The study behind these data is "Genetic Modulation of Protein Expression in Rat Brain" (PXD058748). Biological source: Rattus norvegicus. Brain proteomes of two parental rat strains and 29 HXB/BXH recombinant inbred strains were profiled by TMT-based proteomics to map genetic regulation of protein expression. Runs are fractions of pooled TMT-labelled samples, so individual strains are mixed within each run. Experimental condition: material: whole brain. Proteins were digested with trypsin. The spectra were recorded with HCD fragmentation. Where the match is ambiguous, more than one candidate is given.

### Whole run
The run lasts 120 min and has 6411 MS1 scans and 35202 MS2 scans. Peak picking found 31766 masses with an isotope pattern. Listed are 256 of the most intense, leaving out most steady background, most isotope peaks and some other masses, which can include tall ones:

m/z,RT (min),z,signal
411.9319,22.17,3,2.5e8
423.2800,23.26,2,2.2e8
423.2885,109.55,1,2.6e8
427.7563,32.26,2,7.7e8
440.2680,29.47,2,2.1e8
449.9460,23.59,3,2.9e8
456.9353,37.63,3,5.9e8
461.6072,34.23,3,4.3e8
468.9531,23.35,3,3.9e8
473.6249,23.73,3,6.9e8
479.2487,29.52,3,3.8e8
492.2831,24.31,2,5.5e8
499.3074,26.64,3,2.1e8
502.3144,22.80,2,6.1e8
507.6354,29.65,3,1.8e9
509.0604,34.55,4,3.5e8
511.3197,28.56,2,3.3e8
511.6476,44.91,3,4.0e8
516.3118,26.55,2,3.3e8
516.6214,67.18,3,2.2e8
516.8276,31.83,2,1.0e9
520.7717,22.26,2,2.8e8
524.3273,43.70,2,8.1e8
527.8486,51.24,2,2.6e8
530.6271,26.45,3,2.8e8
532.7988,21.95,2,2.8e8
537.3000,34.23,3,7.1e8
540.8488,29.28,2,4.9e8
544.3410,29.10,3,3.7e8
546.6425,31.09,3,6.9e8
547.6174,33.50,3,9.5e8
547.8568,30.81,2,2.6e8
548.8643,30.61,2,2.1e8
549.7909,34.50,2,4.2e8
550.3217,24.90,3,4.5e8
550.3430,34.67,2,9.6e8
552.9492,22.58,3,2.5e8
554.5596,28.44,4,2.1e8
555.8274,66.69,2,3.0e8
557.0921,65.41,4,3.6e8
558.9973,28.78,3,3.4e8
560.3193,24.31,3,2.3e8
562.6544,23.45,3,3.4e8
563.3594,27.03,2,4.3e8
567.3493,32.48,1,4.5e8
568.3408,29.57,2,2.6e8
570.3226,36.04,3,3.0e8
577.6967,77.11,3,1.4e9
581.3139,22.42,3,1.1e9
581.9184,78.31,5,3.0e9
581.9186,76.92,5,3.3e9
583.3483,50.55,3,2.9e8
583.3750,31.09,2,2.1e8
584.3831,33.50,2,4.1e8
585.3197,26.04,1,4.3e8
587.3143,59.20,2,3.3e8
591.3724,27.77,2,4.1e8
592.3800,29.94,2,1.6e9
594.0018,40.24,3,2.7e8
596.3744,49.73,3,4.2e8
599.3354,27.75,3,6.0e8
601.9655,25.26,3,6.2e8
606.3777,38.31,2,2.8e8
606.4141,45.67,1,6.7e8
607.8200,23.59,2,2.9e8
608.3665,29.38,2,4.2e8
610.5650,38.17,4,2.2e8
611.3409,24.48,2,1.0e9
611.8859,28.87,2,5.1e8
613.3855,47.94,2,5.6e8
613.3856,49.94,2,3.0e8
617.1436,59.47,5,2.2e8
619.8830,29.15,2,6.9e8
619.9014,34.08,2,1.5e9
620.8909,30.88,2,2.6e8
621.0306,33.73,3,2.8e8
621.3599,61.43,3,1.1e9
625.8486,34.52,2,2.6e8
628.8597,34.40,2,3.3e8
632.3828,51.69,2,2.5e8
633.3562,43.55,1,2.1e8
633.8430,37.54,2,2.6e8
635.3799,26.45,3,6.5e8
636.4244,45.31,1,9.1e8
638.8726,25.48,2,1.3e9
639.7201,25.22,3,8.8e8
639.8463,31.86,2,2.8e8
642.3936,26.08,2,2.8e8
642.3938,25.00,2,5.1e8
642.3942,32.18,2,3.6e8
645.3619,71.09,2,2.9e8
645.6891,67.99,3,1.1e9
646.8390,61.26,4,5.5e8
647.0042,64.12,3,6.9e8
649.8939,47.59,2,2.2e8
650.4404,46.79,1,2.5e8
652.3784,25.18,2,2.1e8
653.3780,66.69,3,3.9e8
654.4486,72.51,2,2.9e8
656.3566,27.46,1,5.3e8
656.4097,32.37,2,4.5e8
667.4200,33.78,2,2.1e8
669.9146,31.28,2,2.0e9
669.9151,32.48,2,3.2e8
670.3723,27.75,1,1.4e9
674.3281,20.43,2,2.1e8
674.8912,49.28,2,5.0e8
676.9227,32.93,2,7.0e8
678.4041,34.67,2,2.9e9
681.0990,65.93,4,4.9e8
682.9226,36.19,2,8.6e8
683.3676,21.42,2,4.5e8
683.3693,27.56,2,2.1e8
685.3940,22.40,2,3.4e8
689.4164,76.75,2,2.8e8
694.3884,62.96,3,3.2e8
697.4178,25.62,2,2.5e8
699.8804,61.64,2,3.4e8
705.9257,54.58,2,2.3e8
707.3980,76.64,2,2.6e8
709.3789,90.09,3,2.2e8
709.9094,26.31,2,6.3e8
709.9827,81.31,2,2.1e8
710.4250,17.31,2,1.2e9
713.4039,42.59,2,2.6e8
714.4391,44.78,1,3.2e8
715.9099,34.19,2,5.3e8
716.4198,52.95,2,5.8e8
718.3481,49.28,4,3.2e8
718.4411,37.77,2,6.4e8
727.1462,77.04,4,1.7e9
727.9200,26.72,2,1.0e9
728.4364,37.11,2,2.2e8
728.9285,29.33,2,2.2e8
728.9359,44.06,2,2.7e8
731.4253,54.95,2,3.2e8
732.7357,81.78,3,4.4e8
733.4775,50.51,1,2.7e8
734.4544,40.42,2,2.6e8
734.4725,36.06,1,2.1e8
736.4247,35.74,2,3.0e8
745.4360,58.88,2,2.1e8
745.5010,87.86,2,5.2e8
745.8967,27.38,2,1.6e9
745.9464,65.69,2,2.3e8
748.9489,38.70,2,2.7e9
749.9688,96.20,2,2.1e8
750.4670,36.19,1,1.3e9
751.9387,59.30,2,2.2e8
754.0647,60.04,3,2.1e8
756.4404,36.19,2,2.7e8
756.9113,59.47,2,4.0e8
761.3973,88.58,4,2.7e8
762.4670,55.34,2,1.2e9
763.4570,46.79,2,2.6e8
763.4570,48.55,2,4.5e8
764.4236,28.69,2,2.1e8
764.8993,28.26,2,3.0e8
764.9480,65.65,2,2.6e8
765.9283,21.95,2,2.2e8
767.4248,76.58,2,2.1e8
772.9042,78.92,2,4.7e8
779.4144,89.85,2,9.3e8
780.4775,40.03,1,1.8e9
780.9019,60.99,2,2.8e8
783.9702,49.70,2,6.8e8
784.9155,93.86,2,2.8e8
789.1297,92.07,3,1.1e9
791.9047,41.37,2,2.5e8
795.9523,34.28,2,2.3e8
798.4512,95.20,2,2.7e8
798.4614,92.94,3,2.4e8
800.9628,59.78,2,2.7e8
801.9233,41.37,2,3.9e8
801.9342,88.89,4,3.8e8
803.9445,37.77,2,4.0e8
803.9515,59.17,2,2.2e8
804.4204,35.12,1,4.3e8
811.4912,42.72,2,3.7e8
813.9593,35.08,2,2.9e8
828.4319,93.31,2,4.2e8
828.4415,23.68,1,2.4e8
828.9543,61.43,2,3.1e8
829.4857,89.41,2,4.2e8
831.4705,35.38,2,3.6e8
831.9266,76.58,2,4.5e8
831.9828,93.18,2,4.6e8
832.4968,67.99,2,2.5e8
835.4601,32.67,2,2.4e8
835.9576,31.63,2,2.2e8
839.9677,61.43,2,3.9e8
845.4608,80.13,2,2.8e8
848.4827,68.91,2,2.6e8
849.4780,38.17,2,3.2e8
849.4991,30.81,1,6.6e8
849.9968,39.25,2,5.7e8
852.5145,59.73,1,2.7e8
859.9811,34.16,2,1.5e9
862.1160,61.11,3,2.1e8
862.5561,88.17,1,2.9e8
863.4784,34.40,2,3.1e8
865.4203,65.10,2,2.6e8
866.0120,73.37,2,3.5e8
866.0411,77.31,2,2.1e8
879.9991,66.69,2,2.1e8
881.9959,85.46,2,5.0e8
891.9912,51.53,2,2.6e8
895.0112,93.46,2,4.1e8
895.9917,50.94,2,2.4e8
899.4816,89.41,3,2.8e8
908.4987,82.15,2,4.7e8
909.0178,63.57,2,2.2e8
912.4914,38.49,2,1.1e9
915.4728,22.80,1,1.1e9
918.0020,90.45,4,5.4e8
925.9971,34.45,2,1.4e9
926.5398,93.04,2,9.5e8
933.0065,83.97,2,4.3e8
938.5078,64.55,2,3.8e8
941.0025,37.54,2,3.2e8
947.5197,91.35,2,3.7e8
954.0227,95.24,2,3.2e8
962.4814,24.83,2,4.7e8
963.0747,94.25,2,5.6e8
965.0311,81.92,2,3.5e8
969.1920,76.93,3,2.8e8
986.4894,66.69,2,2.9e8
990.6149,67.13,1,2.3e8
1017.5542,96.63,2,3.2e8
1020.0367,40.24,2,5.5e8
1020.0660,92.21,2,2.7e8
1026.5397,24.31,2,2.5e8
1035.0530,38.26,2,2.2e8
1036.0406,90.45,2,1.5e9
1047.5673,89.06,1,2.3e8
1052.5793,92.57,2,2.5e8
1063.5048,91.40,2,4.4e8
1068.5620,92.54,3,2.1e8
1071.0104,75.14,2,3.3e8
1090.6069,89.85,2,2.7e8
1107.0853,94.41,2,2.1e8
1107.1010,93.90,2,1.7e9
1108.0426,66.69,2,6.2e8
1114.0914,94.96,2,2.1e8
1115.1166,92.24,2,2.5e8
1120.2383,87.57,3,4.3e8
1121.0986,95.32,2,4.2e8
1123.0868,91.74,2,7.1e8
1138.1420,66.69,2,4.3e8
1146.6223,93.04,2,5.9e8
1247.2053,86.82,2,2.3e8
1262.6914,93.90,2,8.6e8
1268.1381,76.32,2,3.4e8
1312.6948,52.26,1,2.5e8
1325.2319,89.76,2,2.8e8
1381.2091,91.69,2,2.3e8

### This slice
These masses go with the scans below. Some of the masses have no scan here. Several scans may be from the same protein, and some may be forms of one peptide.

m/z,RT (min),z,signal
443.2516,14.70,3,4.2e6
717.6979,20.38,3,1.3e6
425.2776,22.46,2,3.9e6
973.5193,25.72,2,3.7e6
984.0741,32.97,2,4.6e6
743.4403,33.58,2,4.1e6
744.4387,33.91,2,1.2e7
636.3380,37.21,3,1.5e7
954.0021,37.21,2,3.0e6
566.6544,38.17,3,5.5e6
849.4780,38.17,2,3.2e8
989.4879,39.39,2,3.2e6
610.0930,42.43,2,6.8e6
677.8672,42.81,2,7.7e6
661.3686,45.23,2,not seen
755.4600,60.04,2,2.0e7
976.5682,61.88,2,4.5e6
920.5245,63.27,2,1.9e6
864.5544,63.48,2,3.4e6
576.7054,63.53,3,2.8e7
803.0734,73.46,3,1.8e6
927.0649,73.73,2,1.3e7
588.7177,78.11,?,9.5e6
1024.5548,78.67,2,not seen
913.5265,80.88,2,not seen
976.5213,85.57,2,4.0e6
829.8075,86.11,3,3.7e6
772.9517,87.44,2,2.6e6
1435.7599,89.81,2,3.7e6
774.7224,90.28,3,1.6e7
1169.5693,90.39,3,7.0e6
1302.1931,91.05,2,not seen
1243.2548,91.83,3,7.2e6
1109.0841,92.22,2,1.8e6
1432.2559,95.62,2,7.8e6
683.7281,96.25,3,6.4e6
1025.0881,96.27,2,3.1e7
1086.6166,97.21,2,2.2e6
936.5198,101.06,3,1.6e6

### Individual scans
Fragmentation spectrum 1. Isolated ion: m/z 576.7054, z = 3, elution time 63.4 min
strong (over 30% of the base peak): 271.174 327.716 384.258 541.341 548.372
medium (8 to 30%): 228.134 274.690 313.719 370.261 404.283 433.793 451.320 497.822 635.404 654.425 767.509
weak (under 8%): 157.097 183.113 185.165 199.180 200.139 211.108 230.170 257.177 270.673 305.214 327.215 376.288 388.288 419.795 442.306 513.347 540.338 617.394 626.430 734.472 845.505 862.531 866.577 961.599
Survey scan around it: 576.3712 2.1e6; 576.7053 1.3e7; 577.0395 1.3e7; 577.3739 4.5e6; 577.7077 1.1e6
Fragment assignments: 451.320 y1 | 548.372 y2 | 274.690 y2²⁺ | 635.404 y3 | 734.472 y4 | 862.531 y5 | 961.599 y6 | 404.283 b1 | 541.341 b2 | 271.174 b2²⁺ | 654.425 b3 | 327.716 b3²⁺ | 767.509 b4 | 384.258 b4²⁺ | 866.577 b5 | 433.793 b5²⁺ | 497.822 b6²⁺ | 617.394 y3-H2O | 845.505 y5-NH3 | 376.288 a1 | 513.347 a2 | 626.430 a3 | 200.139 int VQ-CO | 228.134 int VQ | 305.214 whole tag
Proposed peptide: [TMTpro]-VHLIVQVSPK[TMTpro]
Conf.: 99%
Lower-ranked matches: none in contention

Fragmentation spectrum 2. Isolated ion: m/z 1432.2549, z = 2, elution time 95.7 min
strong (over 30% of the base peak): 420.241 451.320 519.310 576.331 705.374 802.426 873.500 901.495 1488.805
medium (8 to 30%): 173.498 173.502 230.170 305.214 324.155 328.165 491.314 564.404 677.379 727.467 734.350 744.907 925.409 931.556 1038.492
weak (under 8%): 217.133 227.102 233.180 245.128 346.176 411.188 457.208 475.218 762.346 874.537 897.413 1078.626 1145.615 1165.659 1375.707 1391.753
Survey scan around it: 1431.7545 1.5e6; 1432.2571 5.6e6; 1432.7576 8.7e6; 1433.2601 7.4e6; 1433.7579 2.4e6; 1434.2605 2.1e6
Fragment assignments: 451.320 y1 | 564.404 y2 | 727.467 y3 | 874.537 y4 | 931.556 y5 | 1078.626 y6 | 1165.659 y7 | 1391.753 y9 | 1488.805 y10 | 744.907 y10²⁺ | 420.241 b1 | 519.310 b2 | 576.331 b3 | 705.374 b4 | 802.426 b5 | 901.495 b6 | 1145.615 b8 | 1375.707 b10 | 491.314 a2 | 677.379 a4 | 873.500 a6 | 217.133 int PF-CO | 227.102 int EP | 245.128 int PF | 324.155 int EPP | 328.165 int PFT-H2O | 346.176 int PFT | 411.188 int PPES | 475.218 int PFTE | 305.214 whole tag
Proposed peptide: [TMTpro]-DVGEPVPFTEPPESFGFYIK[TMTpro]
Conf.: 99%
Lower-ranked matches: none in contention

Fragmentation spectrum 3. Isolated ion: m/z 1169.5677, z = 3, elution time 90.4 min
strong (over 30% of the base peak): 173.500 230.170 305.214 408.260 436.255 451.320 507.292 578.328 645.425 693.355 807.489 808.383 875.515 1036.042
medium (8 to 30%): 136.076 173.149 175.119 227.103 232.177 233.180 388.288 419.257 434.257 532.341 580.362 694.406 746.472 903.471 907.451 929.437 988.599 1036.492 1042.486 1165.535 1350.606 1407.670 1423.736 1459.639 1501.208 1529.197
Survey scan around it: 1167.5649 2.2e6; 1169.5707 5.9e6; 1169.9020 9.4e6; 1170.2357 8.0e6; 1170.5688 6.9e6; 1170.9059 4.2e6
Fragment assignments: 451.320 y1 | 580.362 y2 | 694.406 y3 | 807.489 y4 | 1423.736 y9 | 903.471 y12²⁺ | 1407.670 y20²⁺ | 436.255 b1 | 507.292 b2 | 578.328 b3 | 693.355 b4 | 808.383 b5 | 907.451 b6 | 1036.492 b7 | 1165.535 b8 | 1459.639 b10 | 929.437 b13²⁺ | 1042.486 b15²⁺ | 1350.606 b20²⁺ | 408.260 a1 | 227.103 int PE | 136.076 imm. Y | 305.214 whole tag
Proposed peptide: [TMTpro]-MAADDVEEYMIERPEPEFQDLNEK[TMTpro]
Conf.: 99%
Lower-ranked matches: none in contention

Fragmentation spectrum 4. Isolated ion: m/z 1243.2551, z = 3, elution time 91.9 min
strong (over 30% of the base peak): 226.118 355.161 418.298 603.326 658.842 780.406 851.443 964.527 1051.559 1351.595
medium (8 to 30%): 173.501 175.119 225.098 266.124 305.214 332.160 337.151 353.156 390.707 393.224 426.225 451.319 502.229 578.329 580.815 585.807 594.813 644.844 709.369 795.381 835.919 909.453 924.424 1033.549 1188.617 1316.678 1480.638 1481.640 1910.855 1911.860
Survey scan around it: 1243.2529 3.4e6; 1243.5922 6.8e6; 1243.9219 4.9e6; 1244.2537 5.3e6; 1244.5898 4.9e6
Fragment assignments: 175.119 y1 | 393.224 y3 | 795.381 y6 | 924.424 y7 | 1351.595 y11 | 1480.638 y12 | 1910.855 y16 | 418.298 b1 | 578.329 b2 | 709.369 b3 | 780.406 b4 | 851.443 b5 | 964.527 b6 | 1051.559 b7 | 1188.617 b8 | 594.813 b8²⁺ | 1316.678 b9 | 658.842 b9²⁺ | 835.919 b12²⁺ | 909.453 b13²⁺ | 1033.549 b7-H2O | 585.807 b8-H2O²⁺ | 225.098 int SH | 226.118 int QP | 266.124 int HQ | 332.160 int PAY | 337.151 int PQE-H2O | 353.156 int SHQ | 355.161 int PQE | 502.229 int PQEF | 305.214 whole tag | 1481.640 y12 isotope | 1911.860 y16 isotope
Proposed peptide: [TMTpro]-LC[Carbamidomethyl]MAALSHQPQEFPAYVEPTNDEIC[Carbamidomethyl]EAFR
Conf.: 99%
Lower-ranked matches: none in contention

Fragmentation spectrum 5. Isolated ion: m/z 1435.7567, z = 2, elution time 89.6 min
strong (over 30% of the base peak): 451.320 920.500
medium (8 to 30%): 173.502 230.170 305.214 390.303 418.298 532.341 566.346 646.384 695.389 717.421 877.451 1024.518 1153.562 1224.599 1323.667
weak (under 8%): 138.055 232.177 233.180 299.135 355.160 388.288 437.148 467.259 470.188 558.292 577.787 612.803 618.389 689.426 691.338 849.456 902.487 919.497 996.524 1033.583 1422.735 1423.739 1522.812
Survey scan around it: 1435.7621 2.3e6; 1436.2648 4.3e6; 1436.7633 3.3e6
Fragment assignments: 451.320 y1 | 566.346 y2 | 695.389 y3 | 920.500 y5 | 1033.583 y6 | 418.298 b1 | 532.341 b2 | 646.384 b3 | 717.421 b4 | 877.451 b5 | 1024.518 b6 | 1153.562 b7 | 1224.599 b8 | 1323.667 b9 | 1422.735 b10 | 902.487 y5-H2O | 390.303 a1 | 618.389 a3 | 689.426 a4 | 849.456 a5 | 996.524 a6 | 355.160 int PQE | 437.148 int C[Carbamidomethyl]FE | 470.188 int PQED | 305.214 whole tag | 1423.739 b10 isotope
Proposed peptide: [TMTpro]-INNAC[Carbamidomethyl]FEAVVVTNTIPQEDK[TMTpro]
Conf.: 99%
Lower-ranked matches: none in contention

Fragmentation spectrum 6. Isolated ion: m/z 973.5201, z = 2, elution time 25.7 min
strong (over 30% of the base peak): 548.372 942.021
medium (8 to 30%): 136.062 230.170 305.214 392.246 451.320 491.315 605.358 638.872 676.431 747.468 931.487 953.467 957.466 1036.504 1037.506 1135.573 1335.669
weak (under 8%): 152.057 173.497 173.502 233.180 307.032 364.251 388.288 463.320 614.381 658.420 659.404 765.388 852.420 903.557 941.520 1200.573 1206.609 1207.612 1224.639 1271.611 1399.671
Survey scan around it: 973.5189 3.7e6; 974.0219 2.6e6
Fragment assignments: 451.320 y1 | 548.372 y2 | 676.431 y3 | 747.468 y4 | 392.246 b1 | 491.315 b2 | 605.358 b3 | 765.388 b4 | 852.420 b5 | 953.467 b6 | 658.420 y3-H2O | 659.404 y3-NH3 | 1036.504 b7-CH4SO | 1135.573 b8-CH4SO | 1206.609 b9-CH4SO | 364.251 a1 | 463.320 a2 | 941.520 precursor-CH4SO²⁺ | 305.214 whole tag | 1037.506 b7-CH4SO isotope | 1207.612 b9-CH4SO isotope
Proposed peptide: [TMTpro]-SVNC[Carbamidomethyl]STM[Oxidation]VAQPK[TMTpro]
Conf.: 99%
Lower-ranked matches: none in contention

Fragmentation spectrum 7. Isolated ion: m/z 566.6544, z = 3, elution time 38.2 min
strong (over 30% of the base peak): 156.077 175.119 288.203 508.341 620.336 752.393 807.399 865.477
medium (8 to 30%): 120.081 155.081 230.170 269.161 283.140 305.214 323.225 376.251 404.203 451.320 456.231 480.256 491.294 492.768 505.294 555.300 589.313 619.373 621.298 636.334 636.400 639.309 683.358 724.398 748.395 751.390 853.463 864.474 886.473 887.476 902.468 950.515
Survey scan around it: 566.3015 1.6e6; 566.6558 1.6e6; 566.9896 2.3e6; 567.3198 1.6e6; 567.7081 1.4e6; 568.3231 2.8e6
Fragment assignments: 451.320 y1 | 508.341 y2 | 636.400 y3 | 376.251 b1 | 505.294 b2 | 636.334 b3 | 807.399 b5 | 619.373 y3-NH3 | 902.468 b6-H2O | 305.214 whole tag
Proposed peptide: [TMTpro]-AEMNGLAAQGK[TMTpro]
Conf.: 99%
Lower-ranked matches: none in contention

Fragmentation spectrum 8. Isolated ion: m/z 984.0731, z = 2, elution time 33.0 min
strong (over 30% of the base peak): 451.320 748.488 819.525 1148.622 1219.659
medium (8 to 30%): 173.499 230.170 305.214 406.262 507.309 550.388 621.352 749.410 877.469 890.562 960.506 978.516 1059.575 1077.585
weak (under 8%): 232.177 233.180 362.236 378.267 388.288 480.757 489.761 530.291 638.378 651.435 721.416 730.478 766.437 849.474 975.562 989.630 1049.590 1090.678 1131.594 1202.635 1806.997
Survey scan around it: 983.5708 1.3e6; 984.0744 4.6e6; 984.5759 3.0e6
Fragment assignments: 451.320 y1 | 550.388 y2 | 651.435 y3 | 748.488 y4 | 819.525 y5 | 890.562 y6 | 989.630 y7 | 1090.678 y8 | 406.262 b1 | 507.309 b2 | 621.352 b3 | 749.410 b4 | 877.469 b5 | 978.516 b6 | 1077.585 b7 | 1148.622 b8 | 1219.659 b9 | 730.478 y4-H2O | 960.506 b6-H2O | 1059.575 b7-H2O | 1131.594 b8-NH3 | 1202.635 b9-NH3 | 378.267 a1 | 721.416 a4 | 849.474 a5 | 1049.590 a7 | 975.562 precursor-NH3²⁺ | 305.214 whole tag
Proposed peptide: [TMTpro]-TTNQQTVAAPTVK[TMTpro]
Conf.: 99%
Lower-ranked matches: none in contention

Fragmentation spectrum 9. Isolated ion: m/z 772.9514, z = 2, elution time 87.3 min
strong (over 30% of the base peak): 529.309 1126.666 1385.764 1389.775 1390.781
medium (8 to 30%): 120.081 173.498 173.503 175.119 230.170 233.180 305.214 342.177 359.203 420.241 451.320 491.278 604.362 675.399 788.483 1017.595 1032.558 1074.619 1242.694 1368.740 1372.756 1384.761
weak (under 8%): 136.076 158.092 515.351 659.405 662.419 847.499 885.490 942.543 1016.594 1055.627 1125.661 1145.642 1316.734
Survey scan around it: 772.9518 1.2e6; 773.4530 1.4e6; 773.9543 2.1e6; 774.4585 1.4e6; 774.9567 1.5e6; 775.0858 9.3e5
Fragment assignments: 175.119 y1 | 359.203 y3 | 529.309 y5 | 1125.661 y11 | 420.241 b1 | 491.278 b2 | 604.362 b3 | 675.399 b4 | 788.483 b5 | 1016.594 b7 | 158.092 y1-NH3 | 342.177 y3-NH3 | 305.214 whole tag
Proposed peptide: [TMTpro]-DAIAILDGIPSR
Conf.: 99%
Lower-ranked matches: none in contention

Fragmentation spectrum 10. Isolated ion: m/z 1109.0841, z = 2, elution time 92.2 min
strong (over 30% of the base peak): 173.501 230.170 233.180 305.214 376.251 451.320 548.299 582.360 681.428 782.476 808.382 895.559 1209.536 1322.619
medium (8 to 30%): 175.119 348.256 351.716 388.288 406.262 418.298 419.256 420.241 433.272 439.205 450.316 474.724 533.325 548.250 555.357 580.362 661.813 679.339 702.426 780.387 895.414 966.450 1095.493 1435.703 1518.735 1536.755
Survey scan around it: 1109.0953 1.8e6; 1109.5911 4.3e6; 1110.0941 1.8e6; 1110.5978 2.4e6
Fragment assignments: 451.320 y1 | 582.360 y2 | 681.428 y3 | 782.476 y4 | 895.559 y5 | 376.251 b1 | 433.272 b2 | 548.299 b3 | 679.339 b4 | 808.382 b5 | 895.414 b6 | 966.450 b7 | 1095.493 b8 | 1209.536 b9 | 1322.619 b10 | 1435.703 b11 | 1536.755 b12 | 1518.735 b12-H2O | 348.256 a1 | 780.387 a5 | 305.214 whole tag
Proposed peptide: [TMTpro]-AGDMESAENILTVMK[TMTpro]
Conf.: 90%
Lower-ranked matches: none in contention

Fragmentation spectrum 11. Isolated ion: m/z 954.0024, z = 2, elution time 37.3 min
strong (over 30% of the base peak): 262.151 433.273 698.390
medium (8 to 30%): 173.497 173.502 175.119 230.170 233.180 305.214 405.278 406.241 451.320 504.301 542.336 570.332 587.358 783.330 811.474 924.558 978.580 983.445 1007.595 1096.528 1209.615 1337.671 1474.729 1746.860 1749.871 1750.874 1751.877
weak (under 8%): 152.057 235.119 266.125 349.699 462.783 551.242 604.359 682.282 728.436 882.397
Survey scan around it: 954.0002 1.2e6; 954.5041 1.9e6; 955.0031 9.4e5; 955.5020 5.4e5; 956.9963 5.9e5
Fragment assignments: 175.119 y1 | 262.151 y2 | 551.242 y5 | 682.282 y6 | 783.330 y7 | 882.397 y8 | 983.445 y9 | 1096.528 y10 | 1209.615 y11 | 1337.671 y12 | 1474.729 y13 | 433.273 b1 | 570.332 b2 | 698.390 b3 | 811.474 b4 | 924.558 b5 | 1007.595 b6-H2O | 604.359 b8-H2O²⁺ | 405.278 a1 | 542.336 a2 | 266.125 int HQ | 305.214 whole tag
Proposed peptide: [TMTpro]-QHQLITVTMSSDSR
Conf.: 99%
Lower-ranked matches: none in contention

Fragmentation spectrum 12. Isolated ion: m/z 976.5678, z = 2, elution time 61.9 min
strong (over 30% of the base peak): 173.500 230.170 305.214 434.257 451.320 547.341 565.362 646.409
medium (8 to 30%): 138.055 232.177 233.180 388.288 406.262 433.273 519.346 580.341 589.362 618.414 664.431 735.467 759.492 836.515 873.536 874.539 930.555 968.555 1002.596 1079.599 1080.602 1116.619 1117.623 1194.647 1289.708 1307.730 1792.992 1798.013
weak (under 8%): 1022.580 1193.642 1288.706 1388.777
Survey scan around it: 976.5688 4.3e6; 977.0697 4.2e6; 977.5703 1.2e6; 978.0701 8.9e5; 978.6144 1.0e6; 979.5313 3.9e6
Fragment assignments: 451.320 y1 | 565.362 y2 | 664.431 y3 | 735.467 y4 | 836.515 y5 | 1022.580 y7 | 1079.599 y8 | 1193.642 y9 | 434.257 b1 | 547.341 b2 | 646.409 b3 | 759.492 b4 | 873.536 b5 | 930.555 b6 | 1116.619 b8 | 1288.706 b10 | 1289.708 y10-NH3 | 1388.777 y11-NH3 | 406.262 a1 | 519.346 a2 | 618.414 a3 | 305.214 whole tag | 1194.647 y9 isotope
Proposed peptide: [TMTpro]-ELVLNGADTAVNK[TMTpro]
Conf.: 99%
Lower-ranked matches: none in contention

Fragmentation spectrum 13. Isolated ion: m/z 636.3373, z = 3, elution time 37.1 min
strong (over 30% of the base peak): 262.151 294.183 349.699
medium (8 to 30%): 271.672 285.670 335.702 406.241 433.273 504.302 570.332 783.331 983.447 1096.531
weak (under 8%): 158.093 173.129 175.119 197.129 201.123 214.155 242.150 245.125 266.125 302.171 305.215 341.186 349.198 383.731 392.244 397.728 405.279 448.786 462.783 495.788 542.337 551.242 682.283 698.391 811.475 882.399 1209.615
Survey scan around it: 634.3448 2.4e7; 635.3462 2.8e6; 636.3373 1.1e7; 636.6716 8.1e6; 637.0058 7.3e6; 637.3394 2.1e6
The same neutral mass as scan 11, at another charge and at about the same time. The peaks in common include that scan's y2, y5, y6, y7, y8, y9, y10 and y11.
Fragment assignments: 175.119 y1 | 262.151 y2 | 551.242 y5 | 682.283 y6 | 783.331 y7 | 882.399 y8 | 983.447 y9 | 1096.531 y10 | 1209.615 y11 | 433.273 b1 | 570.332 b2 | 285.670 b2²⁺ | 698.391 b3 | 349.699 b3²⁺ | 811.475 b4 | 406.241 b4²⁺ | 462.783 b5²⁺ | 158.093 y1-NH3 | 245.125 y2-NH3 | 341.186 b3-NH3²⁺ | 397.728 b4-NH3²⁺ | 504.302 b6-H2O²⁺ | 405.279 a1 | 542.337 a2 | 173.129 int TV-CO | 201.123 int TV | 214.155 int QL-CO | 242.150 int QL | 266.125 int HQ | 302.171 int TVT | 305.215 whole tag
Proposed peptide: [TMTpro]-QHQLITVTMSSDSR
Conf.: 99%
Lower-ranked matches: none in contention

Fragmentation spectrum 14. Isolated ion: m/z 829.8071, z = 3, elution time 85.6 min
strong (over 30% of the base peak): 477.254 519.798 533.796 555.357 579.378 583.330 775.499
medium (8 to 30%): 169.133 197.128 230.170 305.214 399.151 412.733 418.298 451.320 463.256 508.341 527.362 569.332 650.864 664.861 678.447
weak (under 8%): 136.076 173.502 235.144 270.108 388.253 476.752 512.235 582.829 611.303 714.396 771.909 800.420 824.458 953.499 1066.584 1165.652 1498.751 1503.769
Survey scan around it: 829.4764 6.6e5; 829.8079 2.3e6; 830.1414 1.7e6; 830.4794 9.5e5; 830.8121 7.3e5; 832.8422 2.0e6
Fragment assignments: 451.320 y1 | 508.341 y2 | 579.378 y3 | 678.447 y4 | 775.499 y5 | 388.253 y5²⁺ | 418.298 b1 | 555.357 b2 | 824.458 b5 | 412.733 b5²⁺ | 953.499 b6 | 477.254 b6²⁺ | 1066.584 b7 | 533.796 b7²⁺ | 1165.652 b8 | 583.330 b8²⁺ | 664.861 b9²⁺ | 714.396 b10²⁺ | 771.909 b11²⁺ | 800.420 b12²⁺ | 527.362 a2 | 169.133 int PV-CO | 197.128 int PV | 270.108 int PGD | 399.151 int PGDE | 512.235 int PGDEL | 611.303 int PGDELV | 136.076 imm. Y | 305.214 whole tag
Proposed peptide: [TMTpro]-LHPGDELVYVDGIPVAGK[TMTpro]
Conf.: 99%
Lower-ranked matches: none in contention

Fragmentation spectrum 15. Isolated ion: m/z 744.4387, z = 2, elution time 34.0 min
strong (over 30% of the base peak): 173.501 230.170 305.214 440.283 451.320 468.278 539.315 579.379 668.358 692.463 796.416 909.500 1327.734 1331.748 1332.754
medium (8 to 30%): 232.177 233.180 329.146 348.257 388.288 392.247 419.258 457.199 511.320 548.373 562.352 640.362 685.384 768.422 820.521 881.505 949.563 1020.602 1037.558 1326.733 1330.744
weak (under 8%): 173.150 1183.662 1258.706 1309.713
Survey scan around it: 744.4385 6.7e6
Fragment assignments: 451.320 y1 | 579.379 y2 | 692.463 y3 | 820.521 y4 | 949.563 y5 | 1020.602 y6 | 468.278 b1 | 539.315 b2 | 668.358 b3 | 796.416 b4 | 909.500 b5 | 1037.558 b6 | 562.352 y2-NH3 | 440.283 a1 | 511.320 a2 | 640.362 a3 | 768.422 a4 | 881.505 a5 | 329.146 int AEQ | 305.214 whole tag
Proposed peptide: [TMTpro]-YAEQIQK[TMTpro]
Conf.: 99%
Lower-ranked matches: none in contention

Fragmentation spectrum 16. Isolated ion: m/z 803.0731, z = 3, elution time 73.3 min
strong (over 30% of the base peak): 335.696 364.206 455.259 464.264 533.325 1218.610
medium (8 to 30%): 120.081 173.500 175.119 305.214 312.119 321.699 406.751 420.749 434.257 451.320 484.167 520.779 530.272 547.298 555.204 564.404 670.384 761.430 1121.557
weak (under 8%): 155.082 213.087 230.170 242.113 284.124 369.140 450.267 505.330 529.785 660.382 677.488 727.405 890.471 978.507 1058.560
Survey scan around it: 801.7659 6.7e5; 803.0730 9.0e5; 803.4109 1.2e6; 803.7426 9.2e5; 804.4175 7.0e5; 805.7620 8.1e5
Fragment assignments: 175.119 y1 | 547.298 y5 | 660.382 y6 | 761.430 y7 | 890.471 y8 | 1121.557 y11 | 1218.610 y12 | 434.257 b1 | 533.325 b2 | 670.384 b3 | 335.696 b3²⁺ | 727.405 b4 | 364.206 b4²⁺ | 420.749 b5²⁺ | 464.264 b6²⁺ | 1058.560 b7 | 529.785 b7²⁺ | 530.272 y5-NH3 | 455.259 b6-H2O²⁺ | 520.779 b7-H2O²⁺ | 505.330 a2 | 155.082 int PG | 242.113 int PGS | 120.081 imm. F | 305.214 whole tag
Proposed peptide: [TMTpro]-EVHGISMMPGSSETLPAGFR
Conf.: 99%
Lower-ranked matches: none in contention

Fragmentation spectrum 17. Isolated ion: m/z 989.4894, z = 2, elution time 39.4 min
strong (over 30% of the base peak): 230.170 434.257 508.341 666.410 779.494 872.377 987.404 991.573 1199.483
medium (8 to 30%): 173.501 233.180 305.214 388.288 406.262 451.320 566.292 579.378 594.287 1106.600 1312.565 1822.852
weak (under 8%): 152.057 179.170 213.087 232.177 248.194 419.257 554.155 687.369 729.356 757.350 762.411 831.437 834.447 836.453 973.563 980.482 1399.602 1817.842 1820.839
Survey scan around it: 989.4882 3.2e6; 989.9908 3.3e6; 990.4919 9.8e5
Fragment assignments: 451.320 y1 | 508.341 y2 | 579.378 y3 | 666.410 y4 | 779.494 y5 | 991.573 y7 | 1106.600 y8 | 434.257 b1 | 594.287 b2 | 757.350 b3 | 872.377 b4 | 987.404 b5 | 1199.483 b7 | 1312.565 b8 | 1399.602 b9 | 973.563 y7-H2O | 406.262 a1 | 566.292 a2 | 729.356 a3 | 980.482 precursor-H2O²⁺ | 213.087 int DP | 554.155 int C[Carbamidomethyl]YDD | 305.214 whole tag
Proposed peptide: [TMTpro]-EC[Carbamidomethyl]YDDPDISAGK[TMTpro]
Conf.: 99%
Lower-ranked matches: none in contention

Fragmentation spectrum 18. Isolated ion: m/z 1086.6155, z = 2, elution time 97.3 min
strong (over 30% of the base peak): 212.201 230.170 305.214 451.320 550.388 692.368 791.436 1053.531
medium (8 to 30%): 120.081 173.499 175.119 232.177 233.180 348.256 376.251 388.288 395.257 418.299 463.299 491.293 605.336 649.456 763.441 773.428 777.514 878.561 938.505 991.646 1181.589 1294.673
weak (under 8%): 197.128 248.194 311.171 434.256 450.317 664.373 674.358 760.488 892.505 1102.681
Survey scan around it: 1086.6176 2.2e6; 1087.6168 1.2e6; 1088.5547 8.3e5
Fragment assignments: 451.320 y1 | 550.388 y2 | 649.456 y3 | 777.514 y4 | 878.561 y5 | 991.646 y6 | 491.293 b1 | 605.336 b2 | 692.368 b3 | 791.436 b4 | 938.505 b5 | 1053.531 b6 | 1181.589 b7 | 1294.673 b8 | 760.488 y4-NH3 | 1102.681 y7-NH3 | 674.358 b3-H2O | 773.428 b4-H2O | 463.299 a1 | 664.373 a3 | 763.441 a4 | 120.081 imm. F | 305.214 whole tag
Proposed peptide: [TMTpro]-WNSVFDQLTQVVK[TMTpro]
Conf.: 99%
Lower-ranked matches: none in contention

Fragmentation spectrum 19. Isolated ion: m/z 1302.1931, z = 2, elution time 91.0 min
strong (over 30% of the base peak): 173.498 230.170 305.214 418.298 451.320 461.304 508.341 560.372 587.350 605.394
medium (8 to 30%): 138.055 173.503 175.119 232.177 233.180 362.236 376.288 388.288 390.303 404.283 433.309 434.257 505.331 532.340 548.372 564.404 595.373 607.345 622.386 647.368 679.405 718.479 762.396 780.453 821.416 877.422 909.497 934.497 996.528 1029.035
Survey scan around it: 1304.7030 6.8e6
Fragment assignments: 451.320 y1 | 508.341 y2 | 605.394 y3 | 718.479 y4 | 404.283 b1 | 461.304 b2 | 376.288 a1 | 433.309 a2 | 305.214 whole tag
Proposed peptide: [TMTpro]-VGESTESGTVIFC[Carbamidomethyl]DVLPGK[TMTpro]
Conf.: 90%
Lower-ranked matches: none in contention

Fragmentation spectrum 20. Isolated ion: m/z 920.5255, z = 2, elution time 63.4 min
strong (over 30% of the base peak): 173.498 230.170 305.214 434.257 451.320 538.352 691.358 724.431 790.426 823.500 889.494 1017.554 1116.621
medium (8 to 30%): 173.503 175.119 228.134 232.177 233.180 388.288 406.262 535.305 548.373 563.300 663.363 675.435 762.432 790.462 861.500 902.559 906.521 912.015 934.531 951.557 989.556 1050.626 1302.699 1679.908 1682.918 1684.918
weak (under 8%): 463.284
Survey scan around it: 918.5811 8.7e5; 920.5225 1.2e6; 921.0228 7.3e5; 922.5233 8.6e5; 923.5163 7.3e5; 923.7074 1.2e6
Fragment assignments: 451.320 y1 | 538.352 y2 | 724.431 y3 | 823.500 y4 | 951.557 y5 | 1050.626 y6 | 434.257 b1 | 563.300 b2 | 691.358 b3 | 790.426 b4 | 889.494 b5 | 1017.554 b6 | 1116.621 b7 | 1302.699 b8 | 934.531 y5-NH3 | 406.262 a1 | 535.305 a2 | 663.363 a3 | 762.432 a4 | 861.500 a5 | 989.556 a6 | 912.015 precursor-NH3²⁺ | 228.134 int QV | 305.214 whole tag
Proposed peptide: [TMTpro]-EEQVVQVWSK[TMTpro]
Conf.: 99%
Lower-ranked matches: none in contention

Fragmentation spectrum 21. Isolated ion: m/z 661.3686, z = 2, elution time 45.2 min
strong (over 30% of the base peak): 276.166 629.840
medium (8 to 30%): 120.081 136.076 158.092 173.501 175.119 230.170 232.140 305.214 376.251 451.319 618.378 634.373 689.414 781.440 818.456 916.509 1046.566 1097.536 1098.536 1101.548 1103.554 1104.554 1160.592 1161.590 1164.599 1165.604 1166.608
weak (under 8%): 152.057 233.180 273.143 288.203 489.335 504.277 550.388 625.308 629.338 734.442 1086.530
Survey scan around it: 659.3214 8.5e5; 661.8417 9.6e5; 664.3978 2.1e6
Fragment assignments: 175.119 y1 | 276.166 y2 | 504.277 y4 | 376.251 b1 | 489.335 b2 | 618.378 b3 | 689.414 b4 | 818.456 b5 | 1046.566 b7 | 158.092 y1-NH3 | 305.214 whole tag
Proposed peptide: [TMTpro]-ALEAELDTR
Conf.: 99%
Lower-ranked matches: none in contention

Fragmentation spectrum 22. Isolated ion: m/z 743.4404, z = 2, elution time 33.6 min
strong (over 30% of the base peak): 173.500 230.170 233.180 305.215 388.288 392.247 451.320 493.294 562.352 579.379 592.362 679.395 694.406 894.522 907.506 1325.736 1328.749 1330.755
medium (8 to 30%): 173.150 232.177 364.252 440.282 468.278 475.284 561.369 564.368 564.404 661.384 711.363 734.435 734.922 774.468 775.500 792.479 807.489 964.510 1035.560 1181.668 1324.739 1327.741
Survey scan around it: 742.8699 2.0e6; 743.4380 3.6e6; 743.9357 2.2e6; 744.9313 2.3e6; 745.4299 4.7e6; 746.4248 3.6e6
Fragment assignments: 451.320 y1 | 579.379 y2 | 694.406 y3 | 807.489 y4 | 894.522 y5 | 392.247 b1 | 493.294 b2 | 592.362 b3 | 679.395 b4 | 792.479 b5 | 907.506 b6 | 1035.560 b7 | 561.369 y2-H2O | 562.352 y2-NH3 | 475.284 b2-H2O | 661.384 b4-H2O | 774.468 b5-H2O | 364.252 a1 | 564.368 a3 | 734.435 precursor-H2O²⁺ | 734.922 precursor-NH3²⁺ | 305.215 whole tag
Proposed peptide: [TMTpro]-STVSLDQK[TMTpro]
Conf.: 99%
Lower-ranked matches: none in contention

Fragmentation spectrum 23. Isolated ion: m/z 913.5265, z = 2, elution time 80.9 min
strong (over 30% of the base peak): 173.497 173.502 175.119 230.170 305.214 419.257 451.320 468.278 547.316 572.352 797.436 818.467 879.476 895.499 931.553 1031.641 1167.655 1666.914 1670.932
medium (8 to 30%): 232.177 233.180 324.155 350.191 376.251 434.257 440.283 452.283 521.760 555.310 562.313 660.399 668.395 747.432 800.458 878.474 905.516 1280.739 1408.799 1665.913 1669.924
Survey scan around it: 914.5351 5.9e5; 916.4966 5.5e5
Fragment assignments: 175.119 y1 | 572.352 y5 | 895.499 y8 | 419.257 b1 | 547.316 b2 | 660.399 b3 | 747.432 b4 | 818.467 b5 | 931.553 b6 | 878.474 y8-NH3 | 800.458 b5-H2O | 324.155 int PPE | 305.214 whole tag
Proposed peptide: [TMTpro]-NQLSALPPELGNLR
Conf.: 99%
Lower-ranked matches: none in contention

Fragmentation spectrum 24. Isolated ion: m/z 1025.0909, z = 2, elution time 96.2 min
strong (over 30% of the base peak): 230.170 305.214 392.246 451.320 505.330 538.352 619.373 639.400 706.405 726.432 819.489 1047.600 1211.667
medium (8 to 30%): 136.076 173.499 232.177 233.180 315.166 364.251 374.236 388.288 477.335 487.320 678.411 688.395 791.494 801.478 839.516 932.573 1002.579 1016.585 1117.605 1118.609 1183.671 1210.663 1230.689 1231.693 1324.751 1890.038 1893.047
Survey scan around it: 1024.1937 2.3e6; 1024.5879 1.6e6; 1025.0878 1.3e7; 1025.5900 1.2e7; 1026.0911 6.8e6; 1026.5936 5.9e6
Fragment assignments: 451.320 y1 | 538.352 y2 | 639.400 y3 | 726.432 y4 | 839.516 y5 | 1002.579 y6 | 1117.605 y7 | 1230.689 y8 | 392.246 b1 | 505.330 b2 | 619.373 b3 | 706.405 b4 | 819.489 b5 | 932.573 b6 | 1047.600 b7 | 1210.663 b8 | 487.320 b2-H2O | 688.395 b4-H2O | 801.478 b5-H2O | 364.251 a1 | 477.335 a2 | 678.411 a4 | 791.494 a5 | 1016.585 precursor-NH3²⁺ | 315.166 int INS | 136.076 imm. Y | 305.214 whole tag | 1118.609 y7 isotope
Proposed peptide: [TMTpro]-SINSILDYISTSK[TMTpro]
Conf.: 99%
Lower-ranked matches: none in contention

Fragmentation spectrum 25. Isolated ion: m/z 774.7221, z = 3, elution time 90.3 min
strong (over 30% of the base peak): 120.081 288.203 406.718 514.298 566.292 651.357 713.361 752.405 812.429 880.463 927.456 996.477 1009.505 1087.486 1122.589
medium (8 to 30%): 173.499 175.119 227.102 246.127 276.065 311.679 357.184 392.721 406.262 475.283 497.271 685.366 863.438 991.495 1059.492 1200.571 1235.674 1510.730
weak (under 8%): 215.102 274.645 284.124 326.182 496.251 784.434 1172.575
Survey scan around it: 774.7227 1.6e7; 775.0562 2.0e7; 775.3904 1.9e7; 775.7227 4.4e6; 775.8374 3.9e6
Fragment assignments: 175.119 y1 | 288.203 y2 | 514.298 y4 | 651.357 y5 | 326.182 y5²⁺ | 752.405 y6 | 880.463 y7 | 1009.505 y8 | 1122.589 y9 | 1235.674 y10 | 1510.730 y12 | 406.262 b1 | 566.292 b2 | 713.361 b3 | 812.429 b4 | 927.456 b5 | 1087.486 b6 | 1200.571 b7 | 497.271 y4-NH3 | 863.438 y7-NH3 | 991.495 y8-H2O | 496.251 y8-H2O²⁺ | 685.366 a3 | 784.434 a4 | 1059.492 a6 | 1172.575 a7 | 215.102 int VD | 227.102 int PE | 276.065 int DC[Carbamidomethyl] | 120.081 imm. F
Proposed peptide: [TMTpro]-TC[Carbamidomethyl]FVDC[Carbamidomethyl]LIEQTHPEIR
Conf.: 99%
Lower-ranked matches: none in contention

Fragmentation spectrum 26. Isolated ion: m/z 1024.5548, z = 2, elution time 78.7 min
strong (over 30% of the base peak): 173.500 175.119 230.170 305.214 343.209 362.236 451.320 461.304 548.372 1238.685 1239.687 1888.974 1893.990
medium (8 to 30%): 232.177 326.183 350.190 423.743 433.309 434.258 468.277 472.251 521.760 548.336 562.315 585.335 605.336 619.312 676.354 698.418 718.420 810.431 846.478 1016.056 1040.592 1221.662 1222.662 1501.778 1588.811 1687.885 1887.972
Fragment assignments: 175.119 y1 | 343.209 y3 | 472.251 y4 | 585.335 y5 | 698.418 y6 | 1238.685 y11 | 362.236 b1 | 461.304 b2 | 548.336 b3 | 810.431 b5 | 326.183 y3-NH3 | 1221.662 y11-NH3 | 1687.885 b13-H2O | 433.309 a2 | 305.214 whole tag | 1222.662 y11-NH3 isotope
Proposed peptide: [TMTpro]-GVSFDQANNLLIEPAR
Conf.: 99%
Lower-ranked matches: none in contention

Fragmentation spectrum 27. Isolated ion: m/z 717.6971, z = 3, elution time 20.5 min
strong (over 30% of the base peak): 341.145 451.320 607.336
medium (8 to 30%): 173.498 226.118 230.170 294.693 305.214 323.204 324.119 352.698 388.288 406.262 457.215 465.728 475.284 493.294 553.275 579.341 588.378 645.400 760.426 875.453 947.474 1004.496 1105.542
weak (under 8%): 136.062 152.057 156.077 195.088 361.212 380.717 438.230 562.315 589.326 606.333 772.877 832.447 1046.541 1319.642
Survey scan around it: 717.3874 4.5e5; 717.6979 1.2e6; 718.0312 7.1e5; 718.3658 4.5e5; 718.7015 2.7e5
Fragment assignments: 451.320 y1 | 588.378 y2 | 294.693 y2²⁺ | 645.400 y3 | 323.204 y3²⁺ | 760.426 y4 | 380.717 y4²⁺ | 875.453 y5 | 438.230 y5²⁺ | 1004.496 y6 | 1105.542 y7 | 553.275 y7²⁺ | 1319.642 y9 | 772.877 y11²⁺ | 406.262 b1 | 493.294 b2 | 607.336 b3 | 832.447 b5 | 947.474 b6 | 1046.541 b7 | 475.284 b2-H2O | 589.326 b3-H2O | 579.341 a3 | 195.088 int GH | 226.118 int PQ | 341.145 int PQD | 305.214 whole tag
Proposed peptide: [TMTpro]-TSNPQDVTEDDGHK[TMTpro]
Conf.: 99%
Lower-ranked matches: none in contention

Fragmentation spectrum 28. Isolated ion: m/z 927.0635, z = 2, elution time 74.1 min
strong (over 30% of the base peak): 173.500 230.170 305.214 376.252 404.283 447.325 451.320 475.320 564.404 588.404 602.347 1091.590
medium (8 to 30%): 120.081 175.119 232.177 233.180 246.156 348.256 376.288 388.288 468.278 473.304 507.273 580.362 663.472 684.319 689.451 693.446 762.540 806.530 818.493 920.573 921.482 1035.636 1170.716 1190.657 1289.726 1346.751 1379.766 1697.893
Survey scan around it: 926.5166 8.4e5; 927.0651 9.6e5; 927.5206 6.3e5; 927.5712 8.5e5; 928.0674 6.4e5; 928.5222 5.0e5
Fragment assignments: 451.320 y1 | 564.404 y2 | 663.472 y3 | 762.540 y4 | 1035.636 y7 | 376.252 b1 | 475.320 b2 | 588.404 b3 | 689.451 b4 | 818.493 b5 | 1091.590 b8 | 1190.657 b9 | 1289.726 b10 | 348.256 a1 | 447.325 a2 | 305.214 whole tag
Proposed peptide: [TMTpro]-AVLTEGTDVVIK[TMTpro]
Conf.: 99%
Lower-ranked matches: none in contention

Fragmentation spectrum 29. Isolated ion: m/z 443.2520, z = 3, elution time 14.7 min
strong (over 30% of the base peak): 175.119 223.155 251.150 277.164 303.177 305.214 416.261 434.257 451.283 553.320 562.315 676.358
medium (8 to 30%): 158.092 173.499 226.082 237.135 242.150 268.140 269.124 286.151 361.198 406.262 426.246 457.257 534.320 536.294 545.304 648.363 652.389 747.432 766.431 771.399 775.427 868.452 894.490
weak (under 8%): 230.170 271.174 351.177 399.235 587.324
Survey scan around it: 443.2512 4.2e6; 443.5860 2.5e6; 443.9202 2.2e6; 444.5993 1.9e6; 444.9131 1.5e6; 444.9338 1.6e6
Fragment assignments: 175.119 y1 | 303.177 y2 | 416.261 y3 | 553.320 y4 | 277.164 y4²⁺ | 652.389 y5 | 766.431 y6 | 894.490 y7 | 434.257 b1 | 562.315 b2 | 676.358 b3 | 775.427 b4 | 158.092 y1-NH3 | 286.151 y2-NH3 | 399.235 y3-NH3 | 536.294 y4-NH3 | 406.262 a1 | 534.320 a2 | 648.363 a3 | 747.432 a4 | 223.155 int HI-CO | 237.135 int VH | 242.150 int IQ | 251.150 int HI | 351.177 int NVH | 305.214 whole tag
Proposed peptide: [TMTpro]-EQNVHIQR
Conf.: 99%
Lower-ranked matches: none in contention

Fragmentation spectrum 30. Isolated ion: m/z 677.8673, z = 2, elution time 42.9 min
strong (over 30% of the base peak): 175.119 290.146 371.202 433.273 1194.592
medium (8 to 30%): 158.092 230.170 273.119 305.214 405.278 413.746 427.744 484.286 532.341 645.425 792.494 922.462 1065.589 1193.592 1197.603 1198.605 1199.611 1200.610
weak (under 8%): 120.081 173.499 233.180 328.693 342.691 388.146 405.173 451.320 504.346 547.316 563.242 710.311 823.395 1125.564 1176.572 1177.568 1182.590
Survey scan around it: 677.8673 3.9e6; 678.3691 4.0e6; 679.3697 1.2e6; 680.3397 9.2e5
Fragment assignments: 175.119 y1 | 290.146 y2 | 405.173 y3 | 563.242 y5 | 710.311 y6 | 823.395 y7 | 922.462 y8 | 433.273 b1 | 532.341 b2 | 645.425 b3 | 792.494 b4 | 1065.589 b7 | 158.092 y1-NH3 | 273.119 y2-NH3 | 388.146 y3-NH3 | 405.278 a1 | 504.346 a2 | 120.081 imm. F | 305.214 whole tag
Proposed peptide: [TMTpro]-QVLFSADDR
Conf.: 99%
Lower-ranked matches: none in contention

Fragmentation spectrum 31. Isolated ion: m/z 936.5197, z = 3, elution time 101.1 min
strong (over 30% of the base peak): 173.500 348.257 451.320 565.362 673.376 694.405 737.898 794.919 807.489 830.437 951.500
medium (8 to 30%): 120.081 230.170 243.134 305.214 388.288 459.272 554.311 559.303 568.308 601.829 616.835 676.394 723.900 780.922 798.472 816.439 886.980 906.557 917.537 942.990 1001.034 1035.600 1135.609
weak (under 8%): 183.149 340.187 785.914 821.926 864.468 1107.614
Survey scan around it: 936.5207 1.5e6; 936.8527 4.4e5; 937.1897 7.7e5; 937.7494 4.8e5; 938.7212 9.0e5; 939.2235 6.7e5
Fragment assignments: 451.320 y1 | 565.362 y2 | 694.405 y3 | 807.489 y4 | 906.557 y5 | 1035.600 y6 | 917.537 b5 | 459.272 b5²⁺ | 1135.609 b7 | 568.308 b7²⁺ | 616.835 b8²⁺ | 673.376 b9²⁺ | 737.898 b10²⁺ | 794.919 b11²⁺ | 830.437 b12²⁺ | 886.980 b13²⁺ | 951.500 b14²⁺ | 1001.034 b15²⁺ | 676.394 y3-H2O | 559.303 b7-H2O²⁺ | 785.914 b11-H2O²⁺ | 821.926 b12-NH3²⁺ | 942.990 b14-NH3²⁺ | 1107.614 a7 | 243.134 int LE | 340.187 int PLE | 305.214 whole tag
Proposed peptide: [TMTpro]-REVVEMSPLENAIEVLENK[TMTpro]
Conf.: 99%
Lower-ranked matches: none in contention

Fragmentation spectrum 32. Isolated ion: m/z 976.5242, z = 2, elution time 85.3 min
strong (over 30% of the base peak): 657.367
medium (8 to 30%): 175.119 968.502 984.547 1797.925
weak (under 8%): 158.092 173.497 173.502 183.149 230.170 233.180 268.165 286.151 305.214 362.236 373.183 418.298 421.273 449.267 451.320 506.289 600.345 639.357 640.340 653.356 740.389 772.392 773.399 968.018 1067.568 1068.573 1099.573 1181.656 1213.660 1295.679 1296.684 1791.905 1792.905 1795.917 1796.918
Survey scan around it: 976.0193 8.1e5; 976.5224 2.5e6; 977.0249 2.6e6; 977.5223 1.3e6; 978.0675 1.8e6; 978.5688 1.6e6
Fragment assignments: 175.119 y1 | 600.345 y5 | 657.367 y6 | 772.392 y7 | 984.547 y9 | 1099.573 y10 | 362.236 b1 | 449.267 b2 | 506.289 b3 | 653.356 b4 | 740.389 b5 | 968.502 b7 | 1067.568 b8 | 1295.679 b10 | 158.092 y1-NH3 | 286.151 y2-NH3 | 373.183 y3-NH3 | 639.357 y6-H2O | 640.340 y6-NH3 | 421.273 a2 | 968.018 precursor-NH3²⁺ | 268.165 int GPI | 305.214 whole tag | 1068.573 b8 isotope
Proposed peptide: [TMTpro]-GSGFSLDVIDGPISQR
Conf.: 99%
Lower-ranked matches: none in contention

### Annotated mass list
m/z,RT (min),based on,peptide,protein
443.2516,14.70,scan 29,[TMTpro]-EQNVHIQR,Ppfia2
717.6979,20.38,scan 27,[TMTpro]-TSNPQDVTEDDGHK[TMTpro],Brain-specific K-Cl cotransporter KCC3a isoform (Q6T7Y2)
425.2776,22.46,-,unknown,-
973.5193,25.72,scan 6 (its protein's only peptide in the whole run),[TMTpro]-SVNC[Carbamidomethyl]STM[Oxidation]VAQPK[TMTpro],Septin7 (rests on one peptide)
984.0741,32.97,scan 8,[TMTpro]-TTNQQTVAAPTVK[TMTpro],Prrc2c
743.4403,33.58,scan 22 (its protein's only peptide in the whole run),[TMTpro]-STVSLDQK[TMTpro],Prpf4 (rests on one peptide)
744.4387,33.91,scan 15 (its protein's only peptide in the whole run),[TMTpro]-YAEQIQK[TMTpro],Borcs5 (rests on one peptide)
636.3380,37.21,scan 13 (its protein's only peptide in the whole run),[TMTpro]-QHQLITVTMSSDSR,Pdhx (rests on one peptide)
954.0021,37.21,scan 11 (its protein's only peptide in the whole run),[TMTpro]-QHQLITVTMSSDSR,Pdhx (rests on one peptide)
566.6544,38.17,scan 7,[TMTpro]-AEMNGLAAQGK[TMTpro],Aldoc
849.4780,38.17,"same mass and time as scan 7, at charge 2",[TMTpro]-AEMNGLAAQGK[TMTpro],Aldoc
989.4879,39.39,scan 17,[TMTpro]-EC[Carbamidomethyl]YDDPDISAGK[TMTpro],Cyld
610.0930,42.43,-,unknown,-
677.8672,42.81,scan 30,[TMTpro]-QVLFSADDR,Aldoc
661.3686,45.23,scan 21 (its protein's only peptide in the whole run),[TMTpro]-ALEAELDTR,Apc2 (rests on one peptide)
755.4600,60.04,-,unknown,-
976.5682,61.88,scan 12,[TMTpro]-ELVLNGADTAVNK[TMTpro],Herc4
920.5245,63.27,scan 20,[TMTpro]-EEQVVQVWSK[TMTpro],Prrc2c
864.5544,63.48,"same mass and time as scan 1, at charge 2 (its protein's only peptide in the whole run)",[TMTpro]-VHLIVQVSPK[TMTpro],Ntm (rests on one peptide)
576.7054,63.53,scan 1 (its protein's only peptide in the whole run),[TMTpro]-VHLIVQVSPK[TMTpro],Ntm (rests on one peptide)
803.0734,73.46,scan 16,[TMTpro]-EVHGISMMPGSSETLPAGFR,Ppfia2
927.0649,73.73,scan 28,[TMTpro]-AVLTEGTDVVIK[TMTpro],Iars2
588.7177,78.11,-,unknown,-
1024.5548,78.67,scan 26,[TMTpro]-GVSFDQANNLLIEPAR,Scrib
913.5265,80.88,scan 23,[TMTpro]-NQLSALPPELGNLR,Scrib
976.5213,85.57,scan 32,[TMTpro]-GSGFSLDVIDGPISQR,Sipa1l1
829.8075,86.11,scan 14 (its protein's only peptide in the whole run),[TMTpro]-LHPGDELVYVDGIPVAGK[TMTpro],Magi2 (rests on one peptide)
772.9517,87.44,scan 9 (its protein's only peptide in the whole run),[TMTpro]-DAIAILDGIPSR,Anapc7 (rests on one peptide)
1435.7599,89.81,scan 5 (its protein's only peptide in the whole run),[TMTpro]-INNAC[Carbamidomethyl]FEAVVVTNTIPQEDK[TMTpro],Prps1 (rests on one peptide)
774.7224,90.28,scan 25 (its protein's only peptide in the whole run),[TMTpro]-TC[Carbamidomethyl]FVDC[Carbamidomethyl]LIEQTHPEIR,Eftud2 (rests on one peptide)
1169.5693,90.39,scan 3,[TMTpro]-MAADDVEEYMIERPEPEFQDLNEK[TMTpro],Pdcd10
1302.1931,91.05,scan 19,[TMTpro]-VGESTESGTVIFC[Carbamidomethyl]DVLPGK[TMTpro],Cyld
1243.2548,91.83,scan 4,[TMTpro]-LC[Carbamidomethyl]MAALSHQPQEFPAYVEPTNDEIC[Carbamidomethyl]EAFR,Gc
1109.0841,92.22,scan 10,[TMTpro]-AGDMESAENILTVMK[TMTpro],Lrpprc
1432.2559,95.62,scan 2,[TMTpro]-DVGEPVPFTEPPESFGFYIK[TMTpro],Lrpprc
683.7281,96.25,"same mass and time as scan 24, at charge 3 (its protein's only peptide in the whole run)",[TMTpro]-SINSILDYISTSK[TMTpro],Cops2 (rests on one peptide)
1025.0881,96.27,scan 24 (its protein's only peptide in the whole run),[TMTpro]-SINSILDYISTSK[TMTpro],Cops2 (rests on one peptide)
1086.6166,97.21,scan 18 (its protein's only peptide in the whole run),[TMTpro]-WNSVFDQLTQVVK[TMTpro],Map2k4 (rests on one peptide)
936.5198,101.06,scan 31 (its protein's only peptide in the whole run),[TMTpro]-REVVEMSPLENAIEVLENK[TMTpro],Dock4 (rests on one peptide)

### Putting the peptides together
- Scans 2 and 10: 2 peptides of Leucine-rich PPR motif-containing protein, mitochondrial (Lrpprc, Q5SGE0). These scans cover residues 244-258 and 1363-1382 of its 1392 residues.
- Scans 7 and 30: 2 peptides of Fructose-bisphosphate aldolase C (Aldoc, P09117). These scans cover residues 61-69 and 332-342 of its 363 residues.
- Scans 8 and 20: 2 peptides of Proline-rich coiled-coil 2C (Prrc2c, A0ABK0LXS5). These scans cover residues 1108-1120 and 1689-1698 of its 2864 residues.
- Scans 16 and 29: 2 peptides of PTPRF interacting protein alpha 2 (Ppfia2, A0A8I6AM56). These scans cover residues 221-228 and 1209-1228 of its 1261 residues.
- Scans 17 and 19: 2 peptides of Ubiquitin carboxyl-terminal hydrolase CYLD (Cyld, Q66H62). These scans cover residues 240-258 and 798-809 of its 953 residues.
- Scans 23 and 26: 2 peptides of Scribble planar cell polarity protein (Scrib, A0ABK0LKA1). These scans cover residues 207-220 and 690-705 of its 1663 residues.